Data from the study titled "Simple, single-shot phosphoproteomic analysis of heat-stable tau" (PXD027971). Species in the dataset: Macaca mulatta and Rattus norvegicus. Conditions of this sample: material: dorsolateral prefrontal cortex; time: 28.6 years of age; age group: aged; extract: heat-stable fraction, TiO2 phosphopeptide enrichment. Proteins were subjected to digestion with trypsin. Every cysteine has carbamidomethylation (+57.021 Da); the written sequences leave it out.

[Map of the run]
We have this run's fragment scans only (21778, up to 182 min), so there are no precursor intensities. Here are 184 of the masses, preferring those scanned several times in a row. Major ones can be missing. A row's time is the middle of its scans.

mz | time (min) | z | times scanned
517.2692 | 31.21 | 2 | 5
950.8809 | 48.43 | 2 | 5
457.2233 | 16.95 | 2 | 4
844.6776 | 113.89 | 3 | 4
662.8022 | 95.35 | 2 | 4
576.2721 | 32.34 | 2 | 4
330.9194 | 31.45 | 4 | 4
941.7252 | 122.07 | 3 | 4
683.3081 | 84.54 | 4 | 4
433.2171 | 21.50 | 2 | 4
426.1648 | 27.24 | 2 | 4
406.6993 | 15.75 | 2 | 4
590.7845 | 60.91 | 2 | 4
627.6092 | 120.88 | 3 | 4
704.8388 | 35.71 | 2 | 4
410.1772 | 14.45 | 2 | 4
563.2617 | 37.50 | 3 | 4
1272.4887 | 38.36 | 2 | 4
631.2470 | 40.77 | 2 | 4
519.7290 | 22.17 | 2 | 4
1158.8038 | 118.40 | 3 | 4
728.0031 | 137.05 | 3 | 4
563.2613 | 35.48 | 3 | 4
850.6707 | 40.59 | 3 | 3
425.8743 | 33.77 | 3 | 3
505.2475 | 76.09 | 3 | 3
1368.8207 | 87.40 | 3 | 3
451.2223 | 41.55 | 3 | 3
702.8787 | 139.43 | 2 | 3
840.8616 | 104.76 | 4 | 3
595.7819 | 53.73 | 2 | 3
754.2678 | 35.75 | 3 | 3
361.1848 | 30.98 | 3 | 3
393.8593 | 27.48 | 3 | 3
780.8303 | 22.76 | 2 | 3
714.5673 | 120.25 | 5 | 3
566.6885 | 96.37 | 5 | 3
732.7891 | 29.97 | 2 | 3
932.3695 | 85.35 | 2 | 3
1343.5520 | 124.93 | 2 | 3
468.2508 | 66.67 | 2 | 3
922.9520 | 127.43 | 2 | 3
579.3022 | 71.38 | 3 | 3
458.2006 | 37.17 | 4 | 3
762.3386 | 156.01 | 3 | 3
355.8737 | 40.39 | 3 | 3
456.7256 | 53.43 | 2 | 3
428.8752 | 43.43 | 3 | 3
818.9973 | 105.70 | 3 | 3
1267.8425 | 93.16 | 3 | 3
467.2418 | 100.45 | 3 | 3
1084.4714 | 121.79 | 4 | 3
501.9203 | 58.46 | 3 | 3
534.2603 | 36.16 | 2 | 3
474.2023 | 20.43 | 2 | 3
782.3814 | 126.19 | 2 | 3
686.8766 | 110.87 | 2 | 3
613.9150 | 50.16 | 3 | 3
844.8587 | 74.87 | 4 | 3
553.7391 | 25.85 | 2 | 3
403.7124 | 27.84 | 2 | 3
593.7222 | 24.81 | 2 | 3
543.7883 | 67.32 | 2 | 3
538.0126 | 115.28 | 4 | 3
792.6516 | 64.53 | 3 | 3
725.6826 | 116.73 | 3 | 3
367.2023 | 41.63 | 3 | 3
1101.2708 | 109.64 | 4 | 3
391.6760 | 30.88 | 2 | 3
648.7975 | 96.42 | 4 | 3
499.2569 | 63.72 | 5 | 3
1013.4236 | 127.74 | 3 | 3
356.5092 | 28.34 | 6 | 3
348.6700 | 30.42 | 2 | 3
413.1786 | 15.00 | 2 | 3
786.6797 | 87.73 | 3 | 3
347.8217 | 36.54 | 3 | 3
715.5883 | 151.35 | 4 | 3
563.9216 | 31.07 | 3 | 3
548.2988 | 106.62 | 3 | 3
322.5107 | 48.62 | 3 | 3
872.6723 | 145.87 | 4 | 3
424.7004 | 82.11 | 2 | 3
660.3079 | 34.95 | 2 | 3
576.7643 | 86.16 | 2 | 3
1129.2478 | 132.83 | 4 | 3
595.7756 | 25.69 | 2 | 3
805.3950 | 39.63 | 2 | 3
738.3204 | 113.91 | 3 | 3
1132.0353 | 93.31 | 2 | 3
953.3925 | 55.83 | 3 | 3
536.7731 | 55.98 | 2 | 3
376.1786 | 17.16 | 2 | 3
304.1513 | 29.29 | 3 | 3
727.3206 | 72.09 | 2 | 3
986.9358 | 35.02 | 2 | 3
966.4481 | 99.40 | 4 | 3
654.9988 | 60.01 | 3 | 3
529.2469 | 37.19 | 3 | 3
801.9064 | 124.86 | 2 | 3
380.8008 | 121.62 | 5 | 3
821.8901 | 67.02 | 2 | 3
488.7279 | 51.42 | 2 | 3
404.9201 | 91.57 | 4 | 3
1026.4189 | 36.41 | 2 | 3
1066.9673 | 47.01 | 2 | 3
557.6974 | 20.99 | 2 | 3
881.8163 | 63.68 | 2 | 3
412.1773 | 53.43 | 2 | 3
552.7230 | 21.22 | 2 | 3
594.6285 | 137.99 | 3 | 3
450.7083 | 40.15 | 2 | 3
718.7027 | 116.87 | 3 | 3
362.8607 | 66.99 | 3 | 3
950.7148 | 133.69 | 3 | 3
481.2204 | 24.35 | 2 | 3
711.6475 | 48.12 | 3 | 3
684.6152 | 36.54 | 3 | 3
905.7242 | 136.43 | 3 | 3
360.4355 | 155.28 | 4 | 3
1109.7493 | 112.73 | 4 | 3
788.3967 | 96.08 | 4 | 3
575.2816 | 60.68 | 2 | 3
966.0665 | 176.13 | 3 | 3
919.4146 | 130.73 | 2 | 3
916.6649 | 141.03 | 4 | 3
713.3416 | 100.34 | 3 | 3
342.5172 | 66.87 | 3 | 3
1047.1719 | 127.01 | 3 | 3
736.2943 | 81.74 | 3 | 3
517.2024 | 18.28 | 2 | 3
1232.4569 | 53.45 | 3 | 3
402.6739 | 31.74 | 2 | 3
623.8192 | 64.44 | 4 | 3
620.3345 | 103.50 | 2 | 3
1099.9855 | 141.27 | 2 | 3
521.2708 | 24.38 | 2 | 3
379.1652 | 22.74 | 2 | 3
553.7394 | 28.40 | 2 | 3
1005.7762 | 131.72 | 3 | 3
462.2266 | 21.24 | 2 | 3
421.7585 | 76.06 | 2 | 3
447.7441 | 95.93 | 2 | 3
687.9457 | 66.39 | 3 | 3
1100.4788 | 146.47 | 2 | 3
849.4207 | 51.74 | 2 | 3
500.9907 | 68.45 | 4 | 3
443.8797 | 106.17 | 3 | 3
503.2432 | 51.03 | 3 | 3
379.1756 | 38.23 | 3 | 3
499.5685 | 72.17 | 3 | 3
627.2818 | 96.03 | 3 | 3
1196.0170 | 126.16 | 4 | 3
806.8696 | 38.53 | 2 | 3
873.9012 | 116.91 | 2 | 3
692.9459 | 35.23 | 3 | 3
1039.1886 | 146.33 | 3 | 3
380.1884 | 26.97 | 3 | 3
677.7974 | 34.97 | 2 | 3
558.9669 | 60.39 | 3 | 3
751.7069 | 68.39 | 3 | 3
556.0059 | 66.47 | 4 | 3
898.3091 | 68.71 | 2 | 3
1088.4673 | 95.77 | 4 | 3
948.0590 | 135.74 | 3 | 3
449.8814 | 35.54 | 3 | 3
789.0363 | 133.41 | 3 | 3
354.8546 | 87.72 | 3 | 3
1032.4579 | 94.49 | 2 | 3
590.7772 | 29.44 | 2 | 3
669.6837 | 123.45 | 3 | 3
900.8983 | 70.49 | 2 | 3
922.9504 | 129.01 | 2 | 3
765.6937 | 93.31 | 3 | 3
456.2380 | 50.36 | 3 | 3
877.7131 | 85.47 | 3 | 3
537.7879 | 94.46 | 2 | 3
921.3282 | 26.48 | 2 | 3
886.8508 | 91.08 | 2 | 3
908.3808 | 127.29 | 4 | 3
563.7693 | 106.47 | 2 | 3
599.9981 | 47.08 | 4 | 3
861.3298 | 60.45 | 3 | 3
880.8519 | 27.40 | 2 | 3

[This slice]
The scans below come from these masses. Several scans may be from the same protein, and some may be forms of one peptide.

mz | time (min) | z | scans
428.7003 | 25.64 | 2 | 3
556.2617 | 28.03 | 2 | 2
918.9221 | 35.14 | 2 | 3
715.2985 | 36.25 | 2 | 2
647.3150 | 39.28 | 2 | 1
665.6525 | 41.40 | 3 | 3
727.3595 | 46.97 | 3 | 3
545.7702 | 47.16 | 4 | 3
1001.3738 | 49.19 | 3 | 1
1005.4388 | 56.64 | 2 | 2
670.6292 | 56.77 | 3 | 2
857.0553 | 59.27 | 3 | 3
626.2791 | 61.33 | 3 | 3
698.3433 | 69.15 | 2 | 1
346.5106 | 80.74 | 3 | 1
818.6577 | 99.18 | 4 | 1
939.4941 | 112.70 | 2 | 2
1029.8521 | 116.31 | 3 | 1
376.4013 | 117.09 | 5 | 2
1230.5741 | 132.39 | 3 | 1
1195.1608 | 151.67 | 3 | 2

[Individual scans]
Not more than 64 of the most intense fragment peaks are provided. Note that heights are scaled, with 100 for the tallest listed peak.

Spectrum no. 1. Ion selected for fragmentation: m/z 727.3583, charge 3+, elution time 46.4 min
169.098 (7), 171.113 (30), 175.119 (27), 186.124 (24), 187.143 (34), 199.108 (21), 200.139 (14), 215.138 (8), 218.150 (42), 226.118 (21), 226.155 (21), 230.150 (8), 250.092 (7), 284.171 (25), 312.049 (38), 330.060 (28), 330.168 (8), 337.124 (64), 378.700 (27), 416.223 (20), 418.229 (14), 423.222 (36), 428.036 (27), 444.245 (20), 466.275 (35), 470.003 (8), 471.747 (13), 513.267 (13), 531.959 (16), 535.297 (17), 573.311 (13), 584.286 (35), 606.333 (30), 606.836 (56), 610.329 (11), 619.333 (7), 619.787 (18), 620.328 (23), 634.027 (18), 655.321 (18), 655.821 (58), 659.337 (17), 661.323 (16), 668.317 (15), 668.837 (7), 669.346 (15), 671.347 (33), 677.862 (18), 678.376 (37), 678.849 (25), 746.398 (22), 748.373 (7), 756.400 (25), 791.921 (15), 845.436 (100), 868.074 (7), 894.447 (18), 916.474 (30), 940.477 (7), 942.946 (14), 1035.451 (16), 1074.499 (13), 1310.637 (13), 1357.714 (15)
Interpreted peaks: 169.10 = b2-NH3, 186.12 = b2, 200.14 = y2-H2O, 218.15 = y2, 330.17 = y3-NH3, 423.22 = y8++, 513.27 = internal-PDTKA, 573.31 = y11++, 619.33 = b13-H3PO4++, 620.33 = y6, 668.32 = b13++, 791.92 = y15++, 845.44 = y8, 916.47 = y9, 1035.45 = b10
Match: GKSASS(ph)PKPDTKAPQATTEAK
Probability: 0.35
Also possible: GKS(ph)ASSPKPDTKAPQATTEAK (confidence 0.30); GKSAS(ph)SPKPDTKAPQATTEAK (confidence 0.20)
The fragments leave the site open.
Source protein: BM88 antigen (EGK_05829, A0A8J8Y4J7)

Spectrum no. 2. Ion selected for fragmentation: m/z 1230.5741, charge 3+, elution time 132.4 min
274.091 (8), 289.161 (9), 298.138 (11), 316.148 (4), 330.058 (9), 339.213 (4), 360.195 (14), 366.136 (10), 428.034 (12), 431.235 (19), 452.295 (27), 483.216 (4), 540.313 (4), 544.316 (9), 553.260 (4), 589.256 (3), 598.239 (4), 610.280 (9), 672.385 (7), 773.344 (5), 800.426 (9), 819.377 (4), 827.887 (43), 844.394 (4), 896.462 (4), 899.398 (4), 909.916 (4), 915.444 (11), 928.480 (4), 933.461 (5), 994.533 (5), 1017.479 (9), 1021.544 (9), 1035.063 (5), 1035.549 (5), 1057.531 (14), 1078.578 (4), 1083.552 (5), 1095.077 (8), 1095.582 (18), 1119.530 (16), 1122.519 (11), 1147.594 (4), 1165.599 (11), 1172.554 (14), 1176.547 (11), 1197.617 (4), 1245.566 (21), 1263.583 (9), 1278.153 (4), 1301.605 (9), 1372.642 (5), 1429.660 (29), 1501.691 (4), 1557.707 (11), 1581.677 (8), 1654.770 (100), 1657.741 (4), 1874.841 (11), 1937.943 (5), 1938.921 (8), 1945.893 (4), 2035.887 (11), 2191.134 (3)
Interpreted peaks: 289.16 = y2, 298.14 = internal-PEA, 339.21 = b3-H3PO4, 360.20 = y3, 431.24 = y4, 452.30 = b4-H3PO4, 483.22 = internal-PGAGAE, 544.32 = y5, 553.26 = internal-PSPEAA, 589.26 = internal-PEAAGY, 672.39 = y6, 800.43 = y7, 819.38 = y16-NH3++, 827.89 = y16++, 844.39 = b7-H2O, 899.40 = b17-H2O++, 915.44 = b8-H2O, 928.48 = y8, 933.46 = b8, 1021.54 = b9-H3PO4, 1057.53 = y9, 1078.58 = b10-H3PO4, 1119.53 = b9, 1122.52 = b22-NH3++, 1165.60 = b11-H3PO4, 1172.55 = y10, 1176.55 = b10, 1245.57 = b11-H2O, 1263.58 = b11, 1301.61 = y11, 1372.64 = y12, 1429.66 = y13, 1557.71 = y15, 1654.77 = y16, 1874.84 = y18, 1937.94 = b19-H3PO4, 1945.89 = y19, 2035.89 = b19
Match: RLS(ph)LPNTAWGSPSPEAAGYPGAGAEDEQQQLAANR
Probability: 0.98
Source protein: MTSS I-BAR domain containing 2 (MTSS2, A0A1D5QYL3)

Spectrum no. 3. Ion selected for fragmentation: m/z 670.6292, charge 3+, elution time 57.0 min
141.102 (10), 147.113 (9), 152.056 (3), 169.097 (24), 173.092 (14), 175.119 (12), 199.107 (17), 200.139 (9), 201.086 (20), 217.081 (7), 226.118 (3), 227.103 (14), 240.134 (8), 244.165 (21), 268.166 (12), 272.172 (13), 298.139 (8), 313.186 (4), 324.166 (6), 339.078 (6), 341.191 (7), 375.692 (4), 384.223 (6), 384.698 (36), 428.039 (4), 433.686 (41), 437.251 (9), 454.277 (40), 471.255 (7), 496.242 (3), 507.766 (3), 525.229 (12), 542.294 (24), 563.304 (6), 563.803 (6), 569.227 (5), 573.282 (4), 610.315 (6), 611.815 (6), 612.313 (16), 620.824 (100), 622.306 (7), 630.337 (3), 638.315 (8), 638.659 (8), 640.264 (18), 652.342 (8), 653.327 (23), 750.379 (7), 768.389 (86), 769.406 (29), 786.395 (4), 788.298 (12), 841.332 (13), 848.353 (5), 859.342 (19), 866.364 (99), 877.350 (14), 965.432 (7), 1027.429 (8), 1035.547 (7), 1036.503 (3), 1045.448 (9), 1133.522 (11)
Interpreted peaks: 141.10 = internal-AP-CO, 147.11 = y1, 169.10 = internal-AP, 173.09 = a2, 199.11 = internal-PE-CO, 201.09 = b2, 217.08 = internal-SE, 227.10 = internal-PE, 240.13 = internal-APA, 244.17 = y2, 268.17 = internal-PAV, 298.14 = internal-PEA, 313.19 = y3-H3PO4, 384.22 = y4-H3PO4, 384.70 = y8-H3PO4++, 433.69 = y8++, 471.26 = y5-H3PO4, 542.29 = y6-H3PO4, 569.23 = y5, 640.26 = y6, 768.39 = y8-H3PO4, 788.30 = b9-H2O, 848.35 = y8-H2O, 859.34 = b10-H2O, 866.36 = y8, 877.35 = b10, 965.43 = y9, 1027.43 = b12-H2O, 1035.55 = y11-H3PO4, 1045.45 = b12, 1133.52 = y11
Match: AETSEGSGSAPAVPEASAS(ph)PK
Probability: 0.98
Source protein: Methyl-CpG-binding protein 2 (MECP2, I2CX16)

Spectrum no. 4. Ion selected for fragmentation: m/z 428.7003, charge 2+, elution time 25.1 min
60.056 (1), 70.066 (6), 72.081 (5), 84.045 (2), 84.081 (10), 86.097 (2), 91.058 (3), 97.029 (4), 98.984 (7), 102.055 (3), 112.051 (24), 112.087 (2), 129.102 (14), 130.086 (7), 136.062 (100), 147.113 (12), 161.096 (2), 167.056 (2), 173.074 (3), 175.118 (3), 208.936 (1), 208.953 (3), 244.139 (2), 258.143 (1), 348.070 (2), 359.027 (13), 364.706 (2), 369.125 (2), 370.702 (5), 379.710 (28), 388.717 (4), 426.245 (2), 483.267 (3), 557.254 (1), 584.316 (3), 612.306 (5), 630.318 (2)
Interpreted peaks: 84.05 = E-H2O immonium, 84.08 = K-NH3 immonium, 86.10 = L/I immonium, 102.06 = E immonium, 112.09 = R-NH3 immonium, 129.10 = y1-H2O, 130.09 = y1-NH3, 147.11 = y1, 258.14 = y2-H2O, 379.71 = p-H3PO4++, 426.25 = b4-H3PO4, 483.27 = b5-H3PO4, 612.31 = b6-H3PO4
Match: RS(ph)SLGEK
Probability: 0.50
Also possible: RSS(ph)LGEK (confidence 0.50)
The fragments leave the site open.
Source protein: Rab11 family-interacting protein 5 (RAB11FIP5, F7AFF0)

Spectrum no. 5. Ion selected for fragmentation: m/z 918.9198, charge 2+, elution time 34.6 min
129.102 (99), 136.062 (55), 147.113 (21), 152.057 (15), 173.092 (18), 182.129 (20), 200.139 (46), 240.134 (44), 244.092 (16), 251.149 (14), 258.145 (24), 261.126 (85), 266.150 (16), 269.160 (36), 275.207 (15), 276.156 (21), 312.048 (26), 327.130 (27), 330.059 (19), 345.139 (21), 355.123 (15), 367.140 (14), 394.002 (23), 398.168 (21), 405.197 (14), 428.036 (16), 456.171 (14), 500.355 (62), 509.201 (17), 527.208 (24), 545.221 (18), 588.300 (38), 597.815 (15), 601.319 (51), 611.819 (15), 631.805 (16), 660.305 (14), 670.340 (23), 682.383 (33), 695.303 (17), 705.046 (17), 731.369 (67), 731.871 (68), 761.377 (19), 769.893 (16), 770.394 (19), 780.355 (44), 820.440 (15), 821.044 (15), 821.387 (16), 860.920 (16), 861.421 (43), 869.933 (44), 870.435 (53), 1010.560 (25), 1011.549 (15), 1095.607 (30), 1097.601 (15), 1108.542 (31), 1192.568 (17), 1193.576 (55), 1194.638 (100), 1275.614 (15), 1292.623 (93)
Interpreted peaks: 129.10 = y1-H2O, 147.11 = y1, 173.09 = a2, 244.09 = internal-DGA, 275.21 = y2, 345.14 = internal-DGAT, 355.12 = b4-H2O, 500.36 = y4, 527.21 = b6-H2O, 545.22 = b6, 769.89 = y15-H3PO4++, 770.39 = y15-H3PO4++ iso1, 869.93 = p-H3PO4++, 870.44 = p-H3PO4++ iso1, 1010.56 = y9-H3PO4, 1097.60 = y10-H3PO4, 1108.54 = y9, 1194.64 = y11-H3PO4, 1292.62 = y11
Match: AEDGATPSPSNET(ph)PKKK
Probability: 0.90
Also possible: AEDGATPSPS(ph)NETPKKK (confidence 0.05)
The fragments leave the site open.
Source protein: Myristoylated alanine-rich C-kinase substrate (MARCKS, A0A1D5Q102)

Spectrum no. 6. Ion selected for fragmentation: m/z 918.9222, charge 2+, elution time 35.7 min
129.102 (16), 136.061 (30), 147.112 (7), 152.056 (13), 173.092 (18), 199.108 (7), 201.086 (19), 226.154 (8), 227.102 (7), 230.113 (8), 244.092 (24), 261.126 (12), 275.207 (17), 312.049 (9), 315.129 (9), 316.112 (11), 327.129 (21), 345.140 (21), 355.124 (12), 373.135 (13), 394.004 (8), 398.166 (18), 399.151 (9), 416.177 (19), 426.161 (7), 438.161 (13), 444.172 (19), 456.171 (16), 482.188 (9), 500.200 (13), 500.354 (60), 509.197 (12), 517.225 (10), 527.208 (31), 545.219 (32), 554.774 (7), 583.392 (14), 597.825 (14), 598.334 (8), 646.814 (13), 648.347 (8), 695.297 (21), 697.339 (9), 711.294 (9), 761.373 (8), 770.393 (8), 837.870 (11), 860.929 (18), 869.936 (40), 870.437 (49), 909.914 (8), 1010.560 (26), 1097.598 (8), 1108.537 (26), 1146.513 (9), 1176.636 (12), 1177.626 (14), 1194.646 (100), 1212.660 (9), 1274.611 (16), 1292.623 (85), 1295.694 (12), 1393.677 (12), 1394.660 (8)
Same precursor as scan 5. Recurring here: scan 5's b6, y1, y2, y4, y9 and y11.
Interpreted peaks: 129.10 = y1-H2O, 147.11 = y1, 173.09 = a2, 199.11 = internal-TP, 201.09 = b2, 226.15 = internal-PK, 230.11 = internal-GAT, 244.09 = internal-NE, 275.21 = y2, 316.11 = b3, 345.14 = a4, 355.12 = b4-H2O, 373.14 = b4, 416.18 = a5, 426.16 = b5-H2O, 444.17 = b5, 500.35 = y4, 517.23 = a6, 527.21 = b6-H2O, 545.22 = b6, 554.77 = y9++, 583.39 = y5-H3PO4, 597.83 = y11-H3PO4++, 646.81 = y11++, 648.35 = y12-H3PO4++, 697.34 = y12++, 711.29 = b8-H2O, 761.37 = y14++, 869.94 = p-H3PO4++, 870.44 = p-H3PO4++ iso1, 909.91 = p-H2O++, 1010.56 = y9-H3PO4, 1097.60 = y10-H3PO4, 1108.54 = y9, 1194.65 = y11-H3PO4, 1274.61 = y11-H2O, 1292.62 = y11, 1295.69 = y12-H3PO4, 1393.68 = y12
Match: AEDGATPSPSNET(ph)PKKK
Probability: 0.95
Source protein: Myristoylated alanine-rich C-kinase substrate (MARCKS, A0A1D5Q102)

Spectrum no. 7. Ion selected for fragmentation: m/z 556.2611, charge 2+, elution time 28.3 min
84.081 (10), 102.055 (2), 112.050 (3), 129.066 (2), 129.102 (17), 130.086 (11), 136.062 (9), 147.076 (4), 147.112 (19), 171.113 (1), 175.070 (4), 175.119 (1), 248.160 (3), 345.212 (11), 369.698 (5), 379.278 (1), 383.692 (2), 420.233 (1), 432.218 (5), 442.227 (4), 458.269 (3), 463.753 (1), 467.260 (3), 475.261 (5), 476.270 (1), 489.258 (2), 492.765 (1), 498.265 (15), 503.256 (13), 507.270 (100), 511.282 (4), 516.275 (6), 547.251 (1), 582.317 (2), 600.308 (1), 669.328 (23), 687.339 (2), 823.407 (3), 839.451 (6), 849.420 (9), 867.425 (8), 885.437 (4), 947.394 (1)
Interpreted peaks: 84.08 = K-NH3 immonium, 129.10 = y1-H2O, 130.09 = y1-NH3, 147.08 = a2, 147.11 = y1, 175.07 = b2, 248.16 = y2, 345.21 = y3, 383.69 = b8-H3PO4++, 432.22 = b4, 463.75 = y9-H3PO4++, 475.26 = a5, 503.26 = b5, 507.27 = p-H3PO4++, 511.28 = y5-H3PO4, 547.25 = p-H2O++, 582.32 = y6-H3PO4, 600.31 = b6, 669.33 = b7-H3PO4, 867.43 = b9-H3PO4, 947.39 = b9-H2O
Match: SSTRAPS(ph)PTK
Probability: 0.99
Source protein: RNA-binding protein with serine-rich domain 1 (Rnps1, Q6AYK1, Rattus norvegicus)

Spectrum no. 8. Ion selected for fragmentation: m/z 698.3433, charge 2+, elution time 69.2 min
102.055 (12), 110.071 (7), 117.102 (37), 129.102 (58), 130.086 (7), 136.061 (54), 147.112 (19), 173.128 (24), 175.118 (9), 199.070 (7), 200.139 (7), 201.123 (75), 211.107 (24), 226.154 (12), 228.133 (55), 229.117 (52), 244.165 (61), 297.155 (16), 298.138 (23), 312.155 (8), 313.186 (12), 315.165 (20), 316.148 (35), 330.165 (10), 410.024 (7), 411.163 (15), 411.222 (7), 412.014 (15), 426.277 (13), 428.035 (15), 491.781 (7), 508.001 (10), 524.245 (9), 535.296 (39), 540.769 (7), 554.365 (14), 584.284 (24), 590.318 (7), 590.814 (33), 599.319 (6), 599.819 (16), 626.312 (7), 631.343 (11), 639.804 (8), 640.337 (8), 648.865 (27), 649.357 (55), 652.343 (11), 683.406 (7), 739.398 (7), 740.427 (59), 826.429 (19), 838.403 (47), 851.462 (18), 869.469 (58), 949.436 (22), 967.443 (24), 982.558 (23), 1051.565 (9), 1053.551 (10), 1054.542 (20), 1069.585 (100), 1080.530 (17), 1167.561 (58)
Interpreted peaks: 102.06 = a1, 175.12 = y1, 201.12 = a2, 211.11 = b2-H2O, 229.12 = b2, 298.14 = b3-H2O, 316.15 = b3, 411.22 = b4-H2O, 491.78 = y9-H3PO4++, 535.30 = y10-H3PO4++, 540.77 = y9++, 584.28 = y10++, 649.36 = p-H3PO4++, 869.47 = y8-H3PO4, 949.44 = y8-H2O, 967.44 = y8, 982.56 = y9-H3PO4, 1069.59 = y10-H3PO4, 1080.53 = y9, 1167.56 = y10
Match: EVSLPRGAFS(ph)PR
Probability: 0.90
Source protein: Cyclin-dependent kinase 4 (Cdk4, P35426, Rattus norvegicus)

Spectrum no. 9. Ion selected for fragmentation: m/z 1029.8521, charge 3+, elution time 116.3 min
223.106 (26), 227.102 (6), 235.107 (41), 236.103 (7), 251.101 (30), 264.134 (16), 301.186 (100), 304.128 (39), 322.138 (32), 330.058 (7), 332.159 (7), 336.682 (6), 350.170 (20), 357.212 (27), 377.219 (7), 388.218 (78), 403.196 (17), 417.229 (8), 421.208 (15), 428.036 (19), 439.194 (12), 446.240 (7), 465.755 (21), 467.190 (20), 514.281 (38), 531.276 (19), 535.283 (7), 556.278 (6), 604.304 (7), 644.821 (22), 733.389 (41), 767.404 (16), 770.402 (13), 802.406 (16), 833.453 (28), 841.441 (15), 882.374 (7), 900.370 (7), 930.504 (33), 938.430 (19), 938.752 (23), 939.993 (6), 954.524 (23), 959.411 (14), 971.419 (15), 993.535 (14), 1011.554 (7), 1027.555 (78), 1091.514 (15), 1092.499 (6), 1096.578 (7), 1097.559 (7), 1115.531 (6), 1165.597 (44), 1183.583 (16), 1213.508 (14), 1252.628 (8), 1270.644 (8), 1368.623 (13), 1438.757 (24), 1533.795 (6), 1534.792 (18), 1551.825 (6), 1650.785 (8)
Interpreted peaks: 417.23 = y7++, 465.76 = y8++, 514.28 = y9++, 535.28 = y4-NH3, 770.40 = b7, 833.45 = y7, 841.44 = b8, 930.50 = y8, 954.52 = b9, 993.54 = b10-H2O, 1011.55 = b10, 1027.56 = y9, 1096.58 = y10-H3PO4, 1115.53 = y22-NH3++, 1270.64 = y12-H3PO4, 1368.62 = y12, 1438.76 = b15, 1551.83 = y15-H3PO4
Match: LEKEQAAALGPASATPALSSS(ph)PPPPSTLYR
Probability: 0.55
Also possible: LEKEQAAALGPASATPALS(ph)SSPPPPSTLYR (confidence 0.25); LEKEQAAALGPASATPALSS(ph)SPPPPSTLYR (confidence 0.10)
The fragments leave the site open.
Source protein: Neuronal tyrosine-phosphorylated phosphoinositide-3-kinase adaptor 2 (NYAP2, A0A1D5QY88)

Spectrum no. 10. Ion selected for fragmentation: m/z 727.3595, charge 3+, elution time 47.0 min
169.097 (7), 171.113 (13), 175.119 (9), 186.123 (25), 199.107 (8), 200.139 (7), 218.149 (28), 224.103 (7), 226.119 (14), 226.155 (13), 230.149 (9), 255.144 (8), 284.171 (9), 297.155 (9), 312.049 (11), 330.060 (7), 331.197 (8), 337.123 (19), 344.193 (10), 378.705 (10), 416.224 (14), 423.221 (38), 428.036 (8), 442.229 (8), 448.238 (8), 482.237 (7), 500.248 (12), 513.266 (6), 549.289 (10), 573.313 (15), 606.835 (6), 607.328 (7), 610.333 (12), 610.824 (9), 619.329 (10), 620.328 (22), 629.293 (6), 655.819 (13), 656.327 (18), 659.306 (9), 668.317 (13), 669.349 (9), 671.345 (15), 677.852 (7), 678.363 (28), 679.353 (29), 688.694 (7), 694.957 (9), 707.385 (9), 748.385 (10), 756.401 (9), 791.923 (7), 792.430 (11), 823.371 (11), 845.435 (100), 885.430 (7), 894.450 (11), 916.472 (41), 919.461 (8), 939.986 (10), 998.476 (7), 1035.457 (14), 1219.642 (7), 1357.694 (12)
Interpreted peaks: 169.10 = b2-NH3, 186.12 = b2, 200.14 = y2-H2O, 218.15 = y2, 226.12 = internal-PQ, 226.16 = internal-PK, 230.15 = internal-TK, 255.14 = b3-H2O, 297.16 = internal-APQ, 344.19 = b4, 423.22 = y8++, 442.23 = internal-KPDT, 448.24 = y4, 500.25 = b6-H3PO4, 513.27 = internal-PDTKA, 549.29 = y5, 573.31 = y11++, 619.33 = b13-H3PO4++, 620.33 = y6, 659.31 = b13-H2O++, 668.32 = b13++, 679.35 = y13++, 748.39 = y7, 791.92 = y15++, 792.43 = y15++ iso1, 823.37 = b8, 845.44 = y8, 916.47 = y9, 1035.46 = b10, 1357.69 = y13
Match: GKSASS(ph)PKPDTKAPQATTEAK
Probability: 0.75
Also possible: GKSAS(ph)SPKPDTKAPQATTEAK (confidence 0.20)
The fragments leave the site open.
Source protein: BM88 antigen (EGK_05829, A0A8J8Y4J7)

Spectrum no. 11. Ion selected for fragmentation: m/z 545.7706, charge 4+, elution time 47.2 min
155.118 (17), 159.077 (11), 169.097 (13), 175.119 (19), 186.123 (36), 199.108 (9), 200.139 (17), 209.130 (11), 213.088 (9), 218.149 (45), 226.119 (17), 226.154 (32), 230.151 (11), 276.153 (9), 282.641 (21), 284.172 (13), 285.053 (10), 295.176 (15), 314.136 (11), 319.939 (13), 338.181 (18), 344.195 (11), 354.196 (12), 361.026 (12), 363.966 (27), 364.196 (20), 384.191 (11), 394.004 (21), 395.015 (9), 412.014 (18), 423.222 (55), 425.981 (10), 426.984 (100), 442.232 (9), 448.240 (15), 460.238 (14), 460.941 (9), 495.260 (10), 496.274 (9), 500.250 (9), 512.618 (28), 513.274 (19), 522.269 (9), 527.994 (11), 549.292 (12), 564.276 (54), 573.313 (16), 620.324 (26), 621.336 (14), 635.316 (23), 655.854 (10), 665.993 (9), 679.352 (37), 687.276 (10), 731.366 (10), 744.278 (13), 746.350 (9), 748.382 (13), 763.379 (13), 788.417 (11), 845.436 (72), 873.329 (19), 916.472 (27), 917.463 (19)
Interpreted peaks: 169.10 = b2-NH3, 186.12 = b2, 200.14 = y2-H2O, 218.15 = y2, 314.14 = internal-PDT, 344.20 = b4, 423.22 = y8++, 442.23 = internal-KPDT, 448.24 = y4, 500.25 = b6-H3PO4, 549.29 = y5, 573.31 = y11++, 620.32 = y6, 679.35 = y13++, 748.38 = y7, 845.44 = y8, 916.47 = y9
Match: GKSASS(ph)PKPDTKAPQATTEAK
Probability: 0.60
Also possible: GKSAS(ph)SPKPDTKAPQATTEAK (confidence 0.30)
The fragments leave the site open.
Source protein: BM88 antigen (EGK_05829, A0A8J8Y4J7)

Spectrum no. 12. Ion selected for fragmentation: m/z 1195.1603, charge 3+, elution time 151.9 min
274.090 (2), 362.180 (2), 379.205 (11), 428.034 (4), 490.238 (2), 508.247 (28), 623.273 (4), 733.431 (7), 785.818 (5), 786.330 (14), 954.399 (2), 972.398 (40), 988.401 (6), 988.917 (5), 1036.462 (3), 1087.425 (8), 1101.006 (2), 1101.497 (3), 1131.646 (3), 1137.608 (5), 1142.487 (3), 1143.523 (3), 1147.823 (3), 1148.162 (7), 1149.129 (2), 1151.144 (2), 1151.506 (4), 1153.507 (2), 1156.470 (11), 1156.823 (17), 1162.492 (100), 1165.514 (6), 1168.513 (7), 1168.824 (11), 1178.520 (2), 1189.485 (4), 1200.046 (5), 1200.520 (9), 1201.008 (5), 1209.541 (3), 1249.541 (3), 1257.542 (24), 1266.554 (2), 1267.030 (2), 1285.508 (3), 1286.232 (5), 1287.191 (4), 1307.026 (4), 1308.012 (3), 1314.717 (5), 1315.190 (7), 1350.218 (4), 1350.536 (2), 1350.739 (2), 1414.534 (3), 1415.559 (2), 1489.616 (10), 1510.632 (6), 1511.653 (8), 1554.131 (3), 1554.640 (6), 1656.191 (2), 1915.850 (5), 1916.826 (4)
Interpreted peaks: 362.18 = y3-NH3, 379.21 = y3, 490.24 = y4-H2O, 508.25 = y4, 623.27 = y5, 785.82 = y13-H3PO4++, 786.33 = y6, 954.40 = y8-H2O, 972.40 = y8, 988.40 = y16-H3PO4++, 1036.46 = b18++, 1087.43 = y9, 1101.01 = b19++, 1156.47 = y10-H3PO4, 1162.49 = p-H3PO4+++, 1165.51 = b20++, 1168.51 = b11, 1189.49 = p-NH3+++, 1200.05 = b21-H3PO4++, 1257.54 = b22-H3PO4++, 1285.51 = y11-H3PO4, 1414.53 = y12-H3PO4, 1415.56 = y22++, 1489.62 = b26-H3PO4++, 1510.63 = b14, 1554.13 = b27-H3PO4++, 1554.64 = b27-H3PO4++ iso1, 1656.19 = b29-H3PO4++, 1915.85 = b17
Match: TGYGGGFNERENVEYIEREES(ph)DGEYDEFGR
Probability: 0.90
Source protein: Zinc finger Ran-binding domain-containing protein 2 (A0A1D5Q8F9)

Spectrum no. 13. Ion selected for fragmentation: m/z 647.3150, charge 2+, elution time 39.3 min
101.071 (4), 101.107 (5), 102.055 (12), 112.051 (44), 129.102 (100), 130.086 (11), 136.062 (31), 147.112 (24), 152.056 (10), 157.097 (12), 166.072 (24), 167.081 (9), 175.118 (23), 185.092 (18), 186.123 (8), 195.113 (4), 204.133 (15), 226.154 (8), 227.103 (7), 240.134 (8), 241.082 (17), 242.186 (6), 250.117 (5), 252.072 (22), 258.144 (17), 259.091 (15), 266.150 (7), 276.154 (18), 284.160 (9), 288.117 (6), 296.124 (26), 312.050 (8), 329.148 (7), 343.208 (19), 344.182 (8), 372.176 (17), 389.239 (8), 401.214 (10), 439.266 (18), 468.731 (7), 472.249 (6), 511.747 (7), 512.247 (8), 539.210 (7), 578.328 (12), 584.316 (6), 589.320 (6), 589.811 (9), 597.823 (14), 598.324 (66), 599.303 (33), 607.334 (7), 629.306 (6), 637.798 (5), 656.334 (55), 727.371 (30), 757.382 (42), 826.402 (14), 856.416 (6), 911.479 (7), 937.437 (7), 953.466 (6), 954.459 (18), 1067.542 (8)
Interpreted peaks: 101.07 = Q immonium, 101.11 = a1, 102.06 = E immonium, 175.12 = y1, 242.19 = b2, 343.21 = y3, 439.27 = b4-H3PO4, 472.25 = y4, 598.32 = p-H3PO4++, 757.38 = y7, 826.40 = y8-H3PO4, 954.46 = y9-H3PO4, 1067.54 = y10-H3PO4
Match: KLQS(ph)PSTEPAR
Probability: 0.99
Source protein: Hepatoma-derived growth factor-related protein 2 (HDGFRP2, I0FH21)

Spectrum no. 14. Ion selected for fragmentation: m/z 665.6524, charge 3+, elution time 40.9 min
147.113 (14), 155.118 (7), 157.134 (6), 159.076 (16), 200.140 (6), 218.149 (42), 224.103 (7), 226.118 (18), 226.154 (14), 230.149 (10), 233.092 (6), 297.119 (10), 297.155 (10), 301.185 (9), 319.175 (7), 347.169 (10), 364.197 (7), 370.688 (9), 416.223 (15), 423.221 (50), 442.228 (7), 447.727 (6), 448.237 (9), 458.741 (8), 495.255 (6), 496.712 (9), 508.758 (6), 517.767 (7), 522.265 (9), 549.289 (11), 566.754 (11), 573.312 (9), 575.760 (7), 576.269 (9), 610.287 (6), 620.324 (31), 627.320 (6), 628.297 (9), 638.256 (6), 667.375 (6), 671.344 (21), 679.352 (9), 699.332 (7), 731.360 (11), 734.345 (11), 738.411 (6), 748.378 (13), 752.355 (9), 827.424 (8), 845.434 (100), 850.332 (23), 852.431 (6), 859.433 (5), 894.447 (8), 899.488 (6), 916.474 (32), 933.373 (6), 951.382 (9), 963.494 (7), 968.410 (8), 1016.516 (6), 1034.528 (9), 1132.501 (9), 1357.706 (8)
Interpreted peaks: 147.11 = y1, 159.08 = b2, 200.14 = y2-H2O, 218.15 = y2, 226.12 = internal-PQ, 226.15 = internal-PK, 230.15 = internal-TK, 297.16 = internal-APQ, 301.19 = internal-TKA, 423.22 = y8++, 442.23 = internal-KPDT, 448.24 = y4, 458.74 = y9++, 549.29 = y5, 566.75 = b11-H2O++, 573.31 = y11++, 575.76 = b11++, 620.32 = y6, 628.30 = internal-PQATTE, 638.26 = b6, 667.38 = internal-PKPDTK, 679.35 = y13++, 731.36 = y7-NH3, 748.38 = y7, 752.36 = b8-H3PO4, 827.42 = y8-H2O, 845.43 = y8, 850.33 = b8, 916.47 = y9, 933.37 = b9-H2O, 951.38 = b9, 1132.50 = b11-H2O, 1357.71 = y13
Match: SASS(ph)PKPDTKAPQATTEAK
Probability: 0.85
Also possible: SAS(ph)SPKPDTKAPQATTEAK (confidence 0.15)
The fragments leave the site open.
Source protein: BM88 antigen (EGK_05829, A0A8J8Y4J7)

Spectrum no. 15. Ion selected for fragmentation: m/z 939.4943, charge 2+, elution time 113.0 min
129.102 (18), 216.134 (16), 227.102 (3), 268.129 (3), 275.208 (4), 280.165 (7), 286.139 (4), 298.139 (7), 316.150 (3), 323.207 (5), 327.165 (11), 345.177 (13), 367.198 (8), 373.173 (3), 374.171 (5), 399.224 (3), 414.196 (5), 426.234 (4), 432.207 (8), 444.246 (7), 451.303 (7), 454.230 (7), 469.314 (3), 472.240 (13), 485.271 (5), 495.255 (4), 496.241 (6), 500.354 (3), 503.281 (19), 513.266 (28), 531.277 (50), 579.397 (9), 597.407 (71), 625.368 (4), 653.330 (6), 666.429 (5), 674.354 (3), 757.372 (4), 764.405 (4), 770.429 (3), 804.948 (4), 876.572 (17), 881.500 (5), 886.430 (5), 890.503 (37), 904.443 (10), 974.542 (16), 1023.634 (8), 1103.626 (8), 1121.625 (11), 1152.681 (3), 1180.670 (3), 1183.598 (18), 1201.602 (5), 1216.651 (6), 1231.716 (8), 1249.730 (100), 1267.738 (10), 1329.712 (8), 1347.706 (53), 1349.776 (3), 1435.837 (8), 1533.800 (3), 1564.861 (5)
Interpreted peaks: 129.10 = y1-H2O, 323.21 = internal-PKP, 451.30 = y4-H2O, 469.31 = y4, 597.41 = y5, 666.43 = y6-H3PO4, 764.41 = y6, 876.57 = y8-H3PO4, 886.43 = b8-H2O, 890.50 = p-H3PO4++, 904.44 = b8, 974.54 = y8, 1183.60 = b11-H3PO4
Match: ELTSICSIPIS(ph)KPKPK
Probability: 0.75
Also possible: anything else (confidence 0.25)

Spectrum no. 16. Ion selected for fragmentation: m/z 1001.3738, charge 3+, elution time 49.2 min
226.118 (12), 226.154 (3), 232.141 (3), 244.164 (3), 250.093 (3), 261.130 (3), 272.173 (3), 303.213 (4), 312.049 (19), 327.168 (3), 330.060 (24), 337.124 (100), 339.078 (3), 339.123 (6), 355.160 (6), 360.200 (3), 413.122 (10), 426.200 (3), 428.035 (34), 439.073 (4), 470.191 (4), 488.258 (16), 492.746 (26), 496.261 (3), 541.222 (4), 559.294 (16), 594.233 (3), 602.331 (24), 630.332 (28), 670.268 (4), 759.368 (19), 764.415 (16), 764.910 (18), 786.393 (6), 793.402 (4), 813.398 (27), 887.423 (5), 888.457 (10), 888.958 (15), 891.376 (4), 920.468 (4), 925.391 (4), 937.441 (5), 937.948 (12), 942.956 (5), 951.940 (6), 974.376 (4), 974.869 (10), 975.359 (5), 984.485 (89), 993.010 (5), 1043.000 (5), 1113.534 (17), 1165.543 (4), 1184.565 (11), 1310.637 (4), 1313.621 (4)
Interpreted peaks: 232.14 = y2, 355.16 = internal-EPQ, 360.20 = y3, 426.20 = internal-AEPQ, 470.19 = internal-PDQE, 488.26 = y5, 492.75 = y10++, 541.22 = internal-PDQEA, 559.29 = y6, 630.33 = y7, 670.27 = internal-PDQEAE, 759.37 = y8, 887.42 = y9, 984.49 = y10, 1113.53 = y11, 1184.57 = y12, 1313.62 = y13
Match: TTES(ph)GSDS(ph)ES(ph)KPDQEAEPQEAAGAQGR
Probability: 0.05
Also possible: TTES(ph)GS(ph)DSES(ph)KPDQEAEPQEAAGAQGR (confidence 0.05); T(ph)TES(ph)GSDSES(ph)KPDQEAEPQEAAGAQGR (confidence 0.05); TTES(ph)GS(ph)DS(ph)ESKPDQEAEPQEAAGAQGR (confidence 0.05); anything else (confidence 0.80)
The fragments leave the site open.
Source protein: 4.1B (EGK_09544, A0A8J8YRG2), if the peptide is right

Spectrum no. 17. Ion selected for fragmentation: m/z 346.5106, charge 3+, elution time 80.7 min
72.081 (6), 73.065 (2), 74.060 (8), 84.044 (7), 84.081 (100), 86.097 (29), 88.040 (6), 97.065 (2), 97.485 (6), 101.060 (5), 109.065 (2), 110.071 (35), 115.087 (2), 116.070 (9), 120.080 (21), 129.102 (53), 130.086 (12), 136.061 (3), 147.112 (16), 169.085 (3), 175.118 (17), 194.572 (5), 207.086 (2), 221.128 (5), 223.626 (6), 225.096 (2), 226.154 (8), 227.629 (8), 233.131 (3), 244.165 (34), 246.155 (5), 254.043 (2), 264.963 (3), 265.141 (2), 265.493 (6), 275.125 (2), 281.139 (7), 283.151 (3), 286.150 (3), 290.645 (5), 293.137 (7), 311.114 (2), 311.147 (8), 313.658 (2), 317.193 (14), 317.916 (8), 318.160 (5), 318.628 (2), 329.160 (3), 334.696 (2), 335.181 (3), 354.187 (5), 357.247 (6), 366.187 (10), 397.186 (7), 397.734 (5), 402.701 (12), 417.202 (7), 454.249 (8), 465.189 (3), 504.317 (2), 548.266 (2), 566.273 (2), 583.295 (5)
Interpreted peaks: 74.06 = y1++, 84.08 = K-NH3 immonium, 86.10 = L/I immonium, 110.07 = H immonium, 120.08 = F immonium, 129.10 = y1-H2O, 130.09 = y1-NH3, 147.11 = y1, 226.15 = y2-H2O, 244.17 = y2, 335.18 = b3-H3PO4, 357.25 = y3, 504.32 = y4, 583.30 = b5-H3PO4
Match: KS(ph)HTFLPK
Probability: 0.65
Also possible: KSHT(ph)FLPK (confidence 0.30)
The fragments leave the site open.
Source protein: 2',3'-cyclic-nucleotide 3'-phosphodiesterase (CNP, A0A5K1UN37)

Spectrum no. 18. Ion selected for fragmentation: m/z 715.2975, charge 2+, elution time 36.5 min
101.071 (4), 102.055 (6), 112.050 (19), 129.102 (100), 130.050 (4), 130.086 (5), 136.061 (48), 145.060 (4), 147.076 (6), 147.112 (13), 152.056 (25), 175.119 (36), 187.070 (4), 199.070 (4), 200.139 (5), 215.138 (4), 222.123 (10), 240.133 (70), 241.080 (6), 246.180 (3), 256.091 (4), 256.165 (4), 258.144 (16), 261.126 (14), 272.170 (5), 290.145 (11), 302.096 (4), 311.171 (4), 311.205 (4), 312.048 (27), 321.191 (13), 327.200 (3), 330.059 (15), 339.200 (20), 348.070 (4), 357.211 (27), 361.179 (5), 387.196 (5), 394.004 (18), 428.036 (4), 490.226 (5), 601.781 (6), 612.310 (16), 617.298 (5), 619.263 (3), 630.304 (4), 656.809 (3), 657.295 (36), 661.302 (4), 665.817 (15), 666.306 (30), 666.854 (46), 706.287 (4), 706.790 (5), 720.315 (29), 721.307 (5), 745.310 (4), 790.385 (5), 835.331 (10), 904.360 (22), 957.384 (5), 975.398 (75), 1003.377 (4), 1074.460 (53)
Interpreted peaks: 102.06 = a1, 175.12 = y1, 187.07 = internal-AD, 240.13 = b2-H2O, 258.14 = b2, 290.15 = y2, 339.20 = b3-H2O, 357.21 = b3, 361.18 = y3, 490.23 = y4, 601.78 = y11-H3PO4++, 619.26 = y5, 666.31 = p-H3PO4++, 706.29 = p-H2O++, 706.79 = p-NH3++, 720.32 = y6, 835.33 = y7, 904.36 = y8-H3PO4, 975.40 = y9-H3PO4, 1074.46 = y10-H3PO4
Match: EKVAS(ph)DTEEADR
Probability: 0.99
Source protein: Arginine-glutamic acid dipeptide repeats protein (RERE, F7GDT6)

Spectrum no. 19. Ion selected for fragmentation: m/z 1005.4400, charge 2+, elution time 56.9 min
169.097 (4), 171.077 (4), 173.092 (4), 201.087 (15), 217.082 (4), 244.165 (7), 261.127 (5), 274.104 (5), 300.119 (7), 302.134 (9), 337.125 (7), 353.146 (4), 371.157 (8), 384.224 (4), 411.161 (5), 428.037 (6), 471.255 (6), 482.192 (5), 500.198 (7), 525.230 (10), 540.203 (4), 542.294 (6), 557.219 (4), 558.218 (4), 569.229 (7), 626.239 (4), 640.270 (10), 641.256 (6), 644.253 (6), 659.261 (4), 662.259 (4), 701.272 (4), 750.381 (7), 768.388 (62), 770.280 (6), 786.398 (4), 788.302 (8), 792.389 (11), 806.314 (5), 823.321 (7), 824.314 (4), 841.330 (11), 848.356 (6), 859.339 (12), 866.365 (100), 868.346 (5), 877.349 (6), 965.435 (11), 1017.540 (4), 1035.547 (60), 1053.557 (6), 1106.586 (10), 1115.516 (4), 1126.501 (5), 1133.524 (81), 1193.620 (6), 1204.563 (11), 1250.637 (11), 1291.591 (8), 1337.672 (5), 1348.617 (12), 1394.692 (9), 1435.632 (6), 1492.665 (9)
Same neutral mass as scan 3, in a different charge state and at about the same time. The peaks in common include scan 3's b2, b10, y2, y5, y6, y8, y9 and y11.
Interpreted peaks: 169.10 = internal-AP, 173.09 = a2, 201.09 = b2, 217.08 = internal-SE, 244.17 = y2, 274.10 = internal-SEG, 302.13 = b3, 371.16 = b4-H2O, 384.22 = y4-H3PO4, 411.16 = y3, 471.26 = y5-H3PO4, 500.20 = b5-H2O, 542.29 = y6-H3PO4, 557.22 = b6-H2O, 569.23 = y5, 640.27 = y6, 644.25 = b7-H2O, 662.26 = b7, 701.27 = b8-H2O, 768.39 = y8-H3PO4, 788.30 = b9-H2O, 806.31 = b9, 848.36 = y8-H2O, 859.34 = b10-H2O, 866.37 = y8, 877.35 = b10, 965.44 = y9, 1035.55 = y11-H3PO4, 1106.59 = y12-H3PO4, 1115.52 = y11-H2O, 1126.50 = b13-H2O, 1133.52 = y11, 1193.62 = y13-H3PO4, 1204.56 = y12, 1250.64 = y14-H3PO4, 1291.59 = y13, 1337.67 = y15-H3PO4, 1348.62 = y14, 1394.69 = y16-H3PO4, 1435.63 = y15, 1492.67 = y16
Match: AETSEGSGSAPAVPEASAS(ph)PK
Probability: 0.99
Source protein: Methyl-CpG-binding protein 2 (MECP2, I2CX16)

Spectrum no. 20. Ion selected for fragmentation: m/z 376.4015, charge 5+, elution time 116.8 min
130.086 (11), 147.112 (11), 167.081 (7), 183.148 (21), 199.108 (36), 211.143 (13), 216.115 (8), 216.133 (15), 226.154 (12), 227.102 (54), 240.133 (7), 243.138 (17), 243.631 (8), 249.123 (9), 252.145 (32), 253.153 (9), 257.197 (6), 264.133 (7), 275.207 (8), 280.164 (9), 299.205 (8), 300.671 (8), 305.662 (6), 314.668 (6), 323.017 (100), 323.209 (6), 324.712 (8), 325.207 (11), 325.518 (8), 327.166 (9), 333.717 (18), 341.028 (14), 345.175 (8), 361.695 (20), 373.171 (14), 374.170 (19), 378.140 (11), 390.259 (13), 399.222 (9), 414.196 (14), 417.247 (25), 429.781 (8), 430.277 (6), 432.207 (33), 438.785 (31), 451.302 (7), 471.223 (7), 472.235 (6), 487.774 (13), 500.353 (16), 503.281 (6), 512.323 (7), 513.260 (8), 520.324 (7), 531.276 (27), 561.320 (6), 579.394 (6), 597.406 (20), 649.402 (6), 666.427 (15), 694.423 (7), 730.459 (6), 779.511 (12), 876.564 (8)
Interpreted peaks: 130.09 = y1-NH3, 147.11 = y1, 226.15 = y2-H2O, 243.14 = b2, 299.21 = y5++, 333.72 = y6-H3PO4++, 390.26 = y7-H3PO4++, 451.30 = y4-H2O, 597.41 = y5, 666.43 = y6-H3PO4, 779.51 = y7-H3PO4
Match: ELTSICSPIIS(ph)KPKPK
Probability: 0.75
Also possible: ELTSICSIPIS(ph)KPKPK (confidence 0.10); anything else (confidence 0.15)
The order of two neighbouring residues is in doubt.
Source protein: Heat shock 70 kDa protein 4 (HSPA4, G7MUB7), if the peptide is right

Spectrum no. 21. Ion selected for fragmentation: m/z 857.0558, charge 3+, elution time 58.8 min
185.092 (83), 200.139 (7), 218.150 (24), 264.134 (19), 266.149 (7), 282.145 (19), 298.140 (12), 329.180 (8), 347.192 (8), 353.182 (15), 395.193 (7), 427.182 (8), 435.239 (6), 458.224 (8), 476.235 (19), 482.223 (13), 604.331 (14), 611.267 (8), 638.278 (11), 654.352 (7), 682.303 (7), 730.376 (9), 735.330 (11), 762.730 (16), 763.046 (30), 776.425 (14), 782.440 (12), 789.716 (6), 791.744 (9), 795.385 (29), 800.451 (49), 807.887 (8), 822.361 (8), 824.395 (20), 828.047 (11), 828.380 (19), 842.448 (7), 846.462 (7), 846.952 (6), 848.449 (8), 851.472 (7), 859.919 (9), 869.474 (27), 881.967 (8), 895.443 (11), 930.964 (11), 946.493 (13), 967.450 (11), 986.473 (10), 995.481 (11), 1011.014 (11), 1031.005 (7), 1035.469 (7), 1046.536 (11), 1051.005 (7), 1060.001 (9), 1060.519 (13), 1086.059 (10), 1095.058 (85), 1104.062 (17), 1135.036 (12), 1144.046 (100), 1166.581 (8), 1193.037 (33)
Interpreted peaks: -
Match: no confident match

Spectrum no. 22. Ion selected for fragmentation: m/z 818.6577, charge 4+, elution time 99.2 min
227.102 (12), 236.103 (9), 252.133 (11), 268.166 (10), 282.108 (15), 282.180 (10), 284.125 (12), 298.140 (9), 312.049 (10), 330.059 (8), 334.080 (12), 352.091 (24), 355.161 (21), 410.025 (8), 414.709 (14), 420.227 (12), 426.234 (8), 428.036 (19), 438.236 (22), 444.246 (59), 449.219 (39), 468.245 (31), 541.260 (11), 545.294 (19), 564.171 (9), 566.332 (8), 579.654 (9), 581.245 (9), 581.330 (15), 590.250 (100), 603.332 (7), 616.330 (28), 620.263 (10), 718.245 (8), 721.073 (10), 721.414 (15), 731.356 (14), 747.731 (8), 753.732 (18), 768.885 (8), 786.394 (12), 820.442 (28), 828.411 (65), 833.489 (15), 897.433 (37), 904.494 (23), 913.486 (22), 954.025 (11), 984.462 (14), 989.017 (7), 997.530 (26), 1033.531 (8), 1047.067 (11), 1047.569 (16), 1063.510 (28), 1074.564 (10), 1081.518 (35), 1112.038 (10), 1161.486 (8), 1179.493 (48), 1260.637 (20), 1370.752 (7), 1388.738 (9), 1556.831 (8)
Interpreted peaks: 227.10 = internal-PE, 268.17 = internal-PAV, 282.18 = internal-PAL, 284.13 = b3, 298.14 = internal-PEA, 334.08 = internal-PSS(ph)-H2O, 352.09 = internal-PSS(ph), 355.16 = b4, 414.71 = y8++, 426.23 = y4-H2O, 438.24 = internal-PAPTA, 444.25 = y4, 449.22 = y9-H3PO4++, 468.25 = b5, 541.26 = y11-H3PO4++, 545.29 = y5, 564.17 = internal-PSS(ph)PD, 581.25 = y11-H2O++, 581.33 = b6, 590.25 = y11++, 616.33 = y6, 731.36 = y7, 828.41 = y8, 897.43 = y9-H3PO4, 913.49 = b18++, 984.46 = y10-H3PO4, 989.02 = b20-NH3++, 997.53 = b20++, 1047.07 = b21++, 1047.57 = b21++ iso1, 1081.52 = y11-H3PO4, 1161.49 = y11-H2O, 1179.49 = y11, 1260.64 = b12, 1388.74 = b13, 1556.83 = b15
Match: ADPALLNNHSNLKPAPTAPAVPSS(ph)PDATPEAK
Probability: 0.98
Source protein: BM88 antigen (EGK_05829, A0A8J8Y4J7)

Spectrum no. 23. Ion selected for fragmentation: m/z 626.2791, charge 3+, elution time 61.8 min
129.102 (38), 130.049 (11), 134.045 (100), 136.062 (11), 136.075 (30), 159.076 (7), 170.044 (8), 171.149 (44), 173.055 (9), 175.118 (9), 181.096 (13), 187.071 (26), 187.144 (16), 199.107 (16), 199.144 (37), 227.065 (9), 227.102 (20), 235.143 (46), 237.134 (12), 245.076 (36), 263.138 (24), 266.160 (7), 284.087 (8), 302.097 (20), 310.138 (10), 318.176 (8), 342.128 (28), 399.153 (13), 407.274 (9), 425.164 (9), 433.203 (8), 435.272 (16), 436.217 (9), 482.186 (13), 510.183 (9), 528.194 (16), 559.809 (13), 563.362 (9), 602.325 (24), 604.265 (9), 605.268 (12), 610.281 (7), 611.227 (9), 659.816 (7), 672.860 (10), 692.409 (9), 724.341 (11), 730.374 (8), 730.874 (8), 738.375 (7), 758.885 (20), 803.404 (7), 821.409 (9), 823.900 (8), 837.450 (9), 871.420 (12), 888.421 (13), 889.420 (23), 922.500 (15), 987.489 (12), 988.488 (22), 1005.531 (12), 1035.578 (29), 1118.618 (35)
Interpreted peaks: 134.05 = y1, 171.15 = a2, 199.14 = b2, 245.08 = y2-H2O, 302.10 = y3-H2O, 342.13 = internal-PED, 399.15 = internal-PEDG, 407.27 = a4, 435.27 = b4, 528.19 = internal-PEDGE, 559.81 = b10-H3PO4++, 563.36 = b5, 672.86 = b12-H3PO4++, 692.41 = b6, 730.37 = b13-H3PO4++, 730.87 = b13-H3PO4++ iso1, 758.89 = b14-H3PO4++, 922.50 = b8, 1035.58 = b9, 1118.62 = b10-H3PO4
Match: VVVHKETEIT(ph)PEDGED
Probability: 0.99
Source protein: 4.1B (EGK_09544, A0A8J8YRG2)

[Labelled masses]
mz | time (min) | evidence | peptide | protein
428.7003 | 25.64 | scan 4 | RS(ph)SLGEK (site uncertain) | RAB11FIP5
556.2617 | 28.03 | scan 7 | SSTRAPS(ph)PTK | Rnps1
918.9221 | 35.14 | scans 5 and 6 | AEDGATPSPSNET(ph)PKKK | MARCKS
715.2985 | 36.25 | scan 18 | EKVAS(ph)DTEEADR | RERE
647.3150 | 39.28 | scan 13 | KLQS(ph)PSTEPAR | HDGFRP2
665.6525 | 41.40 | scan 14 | SASS(ph)PKPDTKAPQATTEAK (site uncertain) | BM88 antigen (A0A8J8Y4J7)
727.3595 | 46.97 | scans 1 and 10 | GKSASS(ph)PKPDTKAPQATTEAK (site uncertain) | BM88 antigen (A0A8J8Y4J7)
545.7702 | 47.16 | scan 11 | GKSASS(ph)PKPDTKAPQATTEAK (site uncertain) | BM88 antigen (A0A8J8Y4J7)
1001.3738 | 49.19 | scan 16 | TTES(ph)GSDS(ph)ES(ph)KPDQEAEPQEAAGAQGR (only a guess) | 4.1B (A0A8J8YRG2), if the peptide is right
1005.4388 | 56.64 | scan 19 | AETSEGSGSAPAVPEASAS(ph)PK | MECP2
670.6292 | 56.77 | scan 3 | AETSEGSGSAPAVPEASAS(ph)PK | MECP2
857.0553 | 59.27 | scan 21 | not assigned | -
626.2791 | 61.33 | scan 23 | VVVHKETEIT(ph)PEDGED | 4.1B (A0A8J8YRG2)
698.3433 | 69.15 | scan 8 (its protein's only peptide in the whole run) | EVSLPRGAFS(ph)PR | Cdk4 (rests on one peptide)
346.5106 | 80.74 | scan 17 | KS(ph)HTFLPK (site uncertain) | CNP
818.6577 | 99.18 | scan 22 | ADPALLNNHSNLKPAPTAPAVPSS(ph)PDATPEAK | BM88 antigen (A0A8J8Y4J7)
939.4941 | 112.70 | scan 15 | ELTSICSIPIS(ph)KPKPK (uncertain) | -
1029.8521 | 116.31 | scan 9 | LEKEQAAALGPASATPALSSS(ph)PPPPSTLYR (site uncertain) | NYAP2
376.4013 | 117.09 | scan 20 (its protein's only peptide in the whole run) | ELTSICSPIIS(ph)KPKPK (uncertain) | HSPA4, if the peptide is right (rests on one peptide)
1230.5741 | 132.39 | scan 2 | RLS(ph)LPNTAWGSPSPEAAGYPGAGAEDEQQQLAANR | MTSS2
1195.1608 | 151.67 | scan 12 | TGYGGGFNERENVEYIEREES(ph)DGEYDEFGR | Zinc finger Ran-binding domain-containing protein 2 (A0A1D5Q8F9)

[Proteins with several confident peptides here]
- Scans 1, 10, 11, 14 and 22: 3 peptides of BM88 antigen (EGK_05829, A0A8J8Y4J7). These scans cover residues 5-25 and 67-98 of its 152 residues.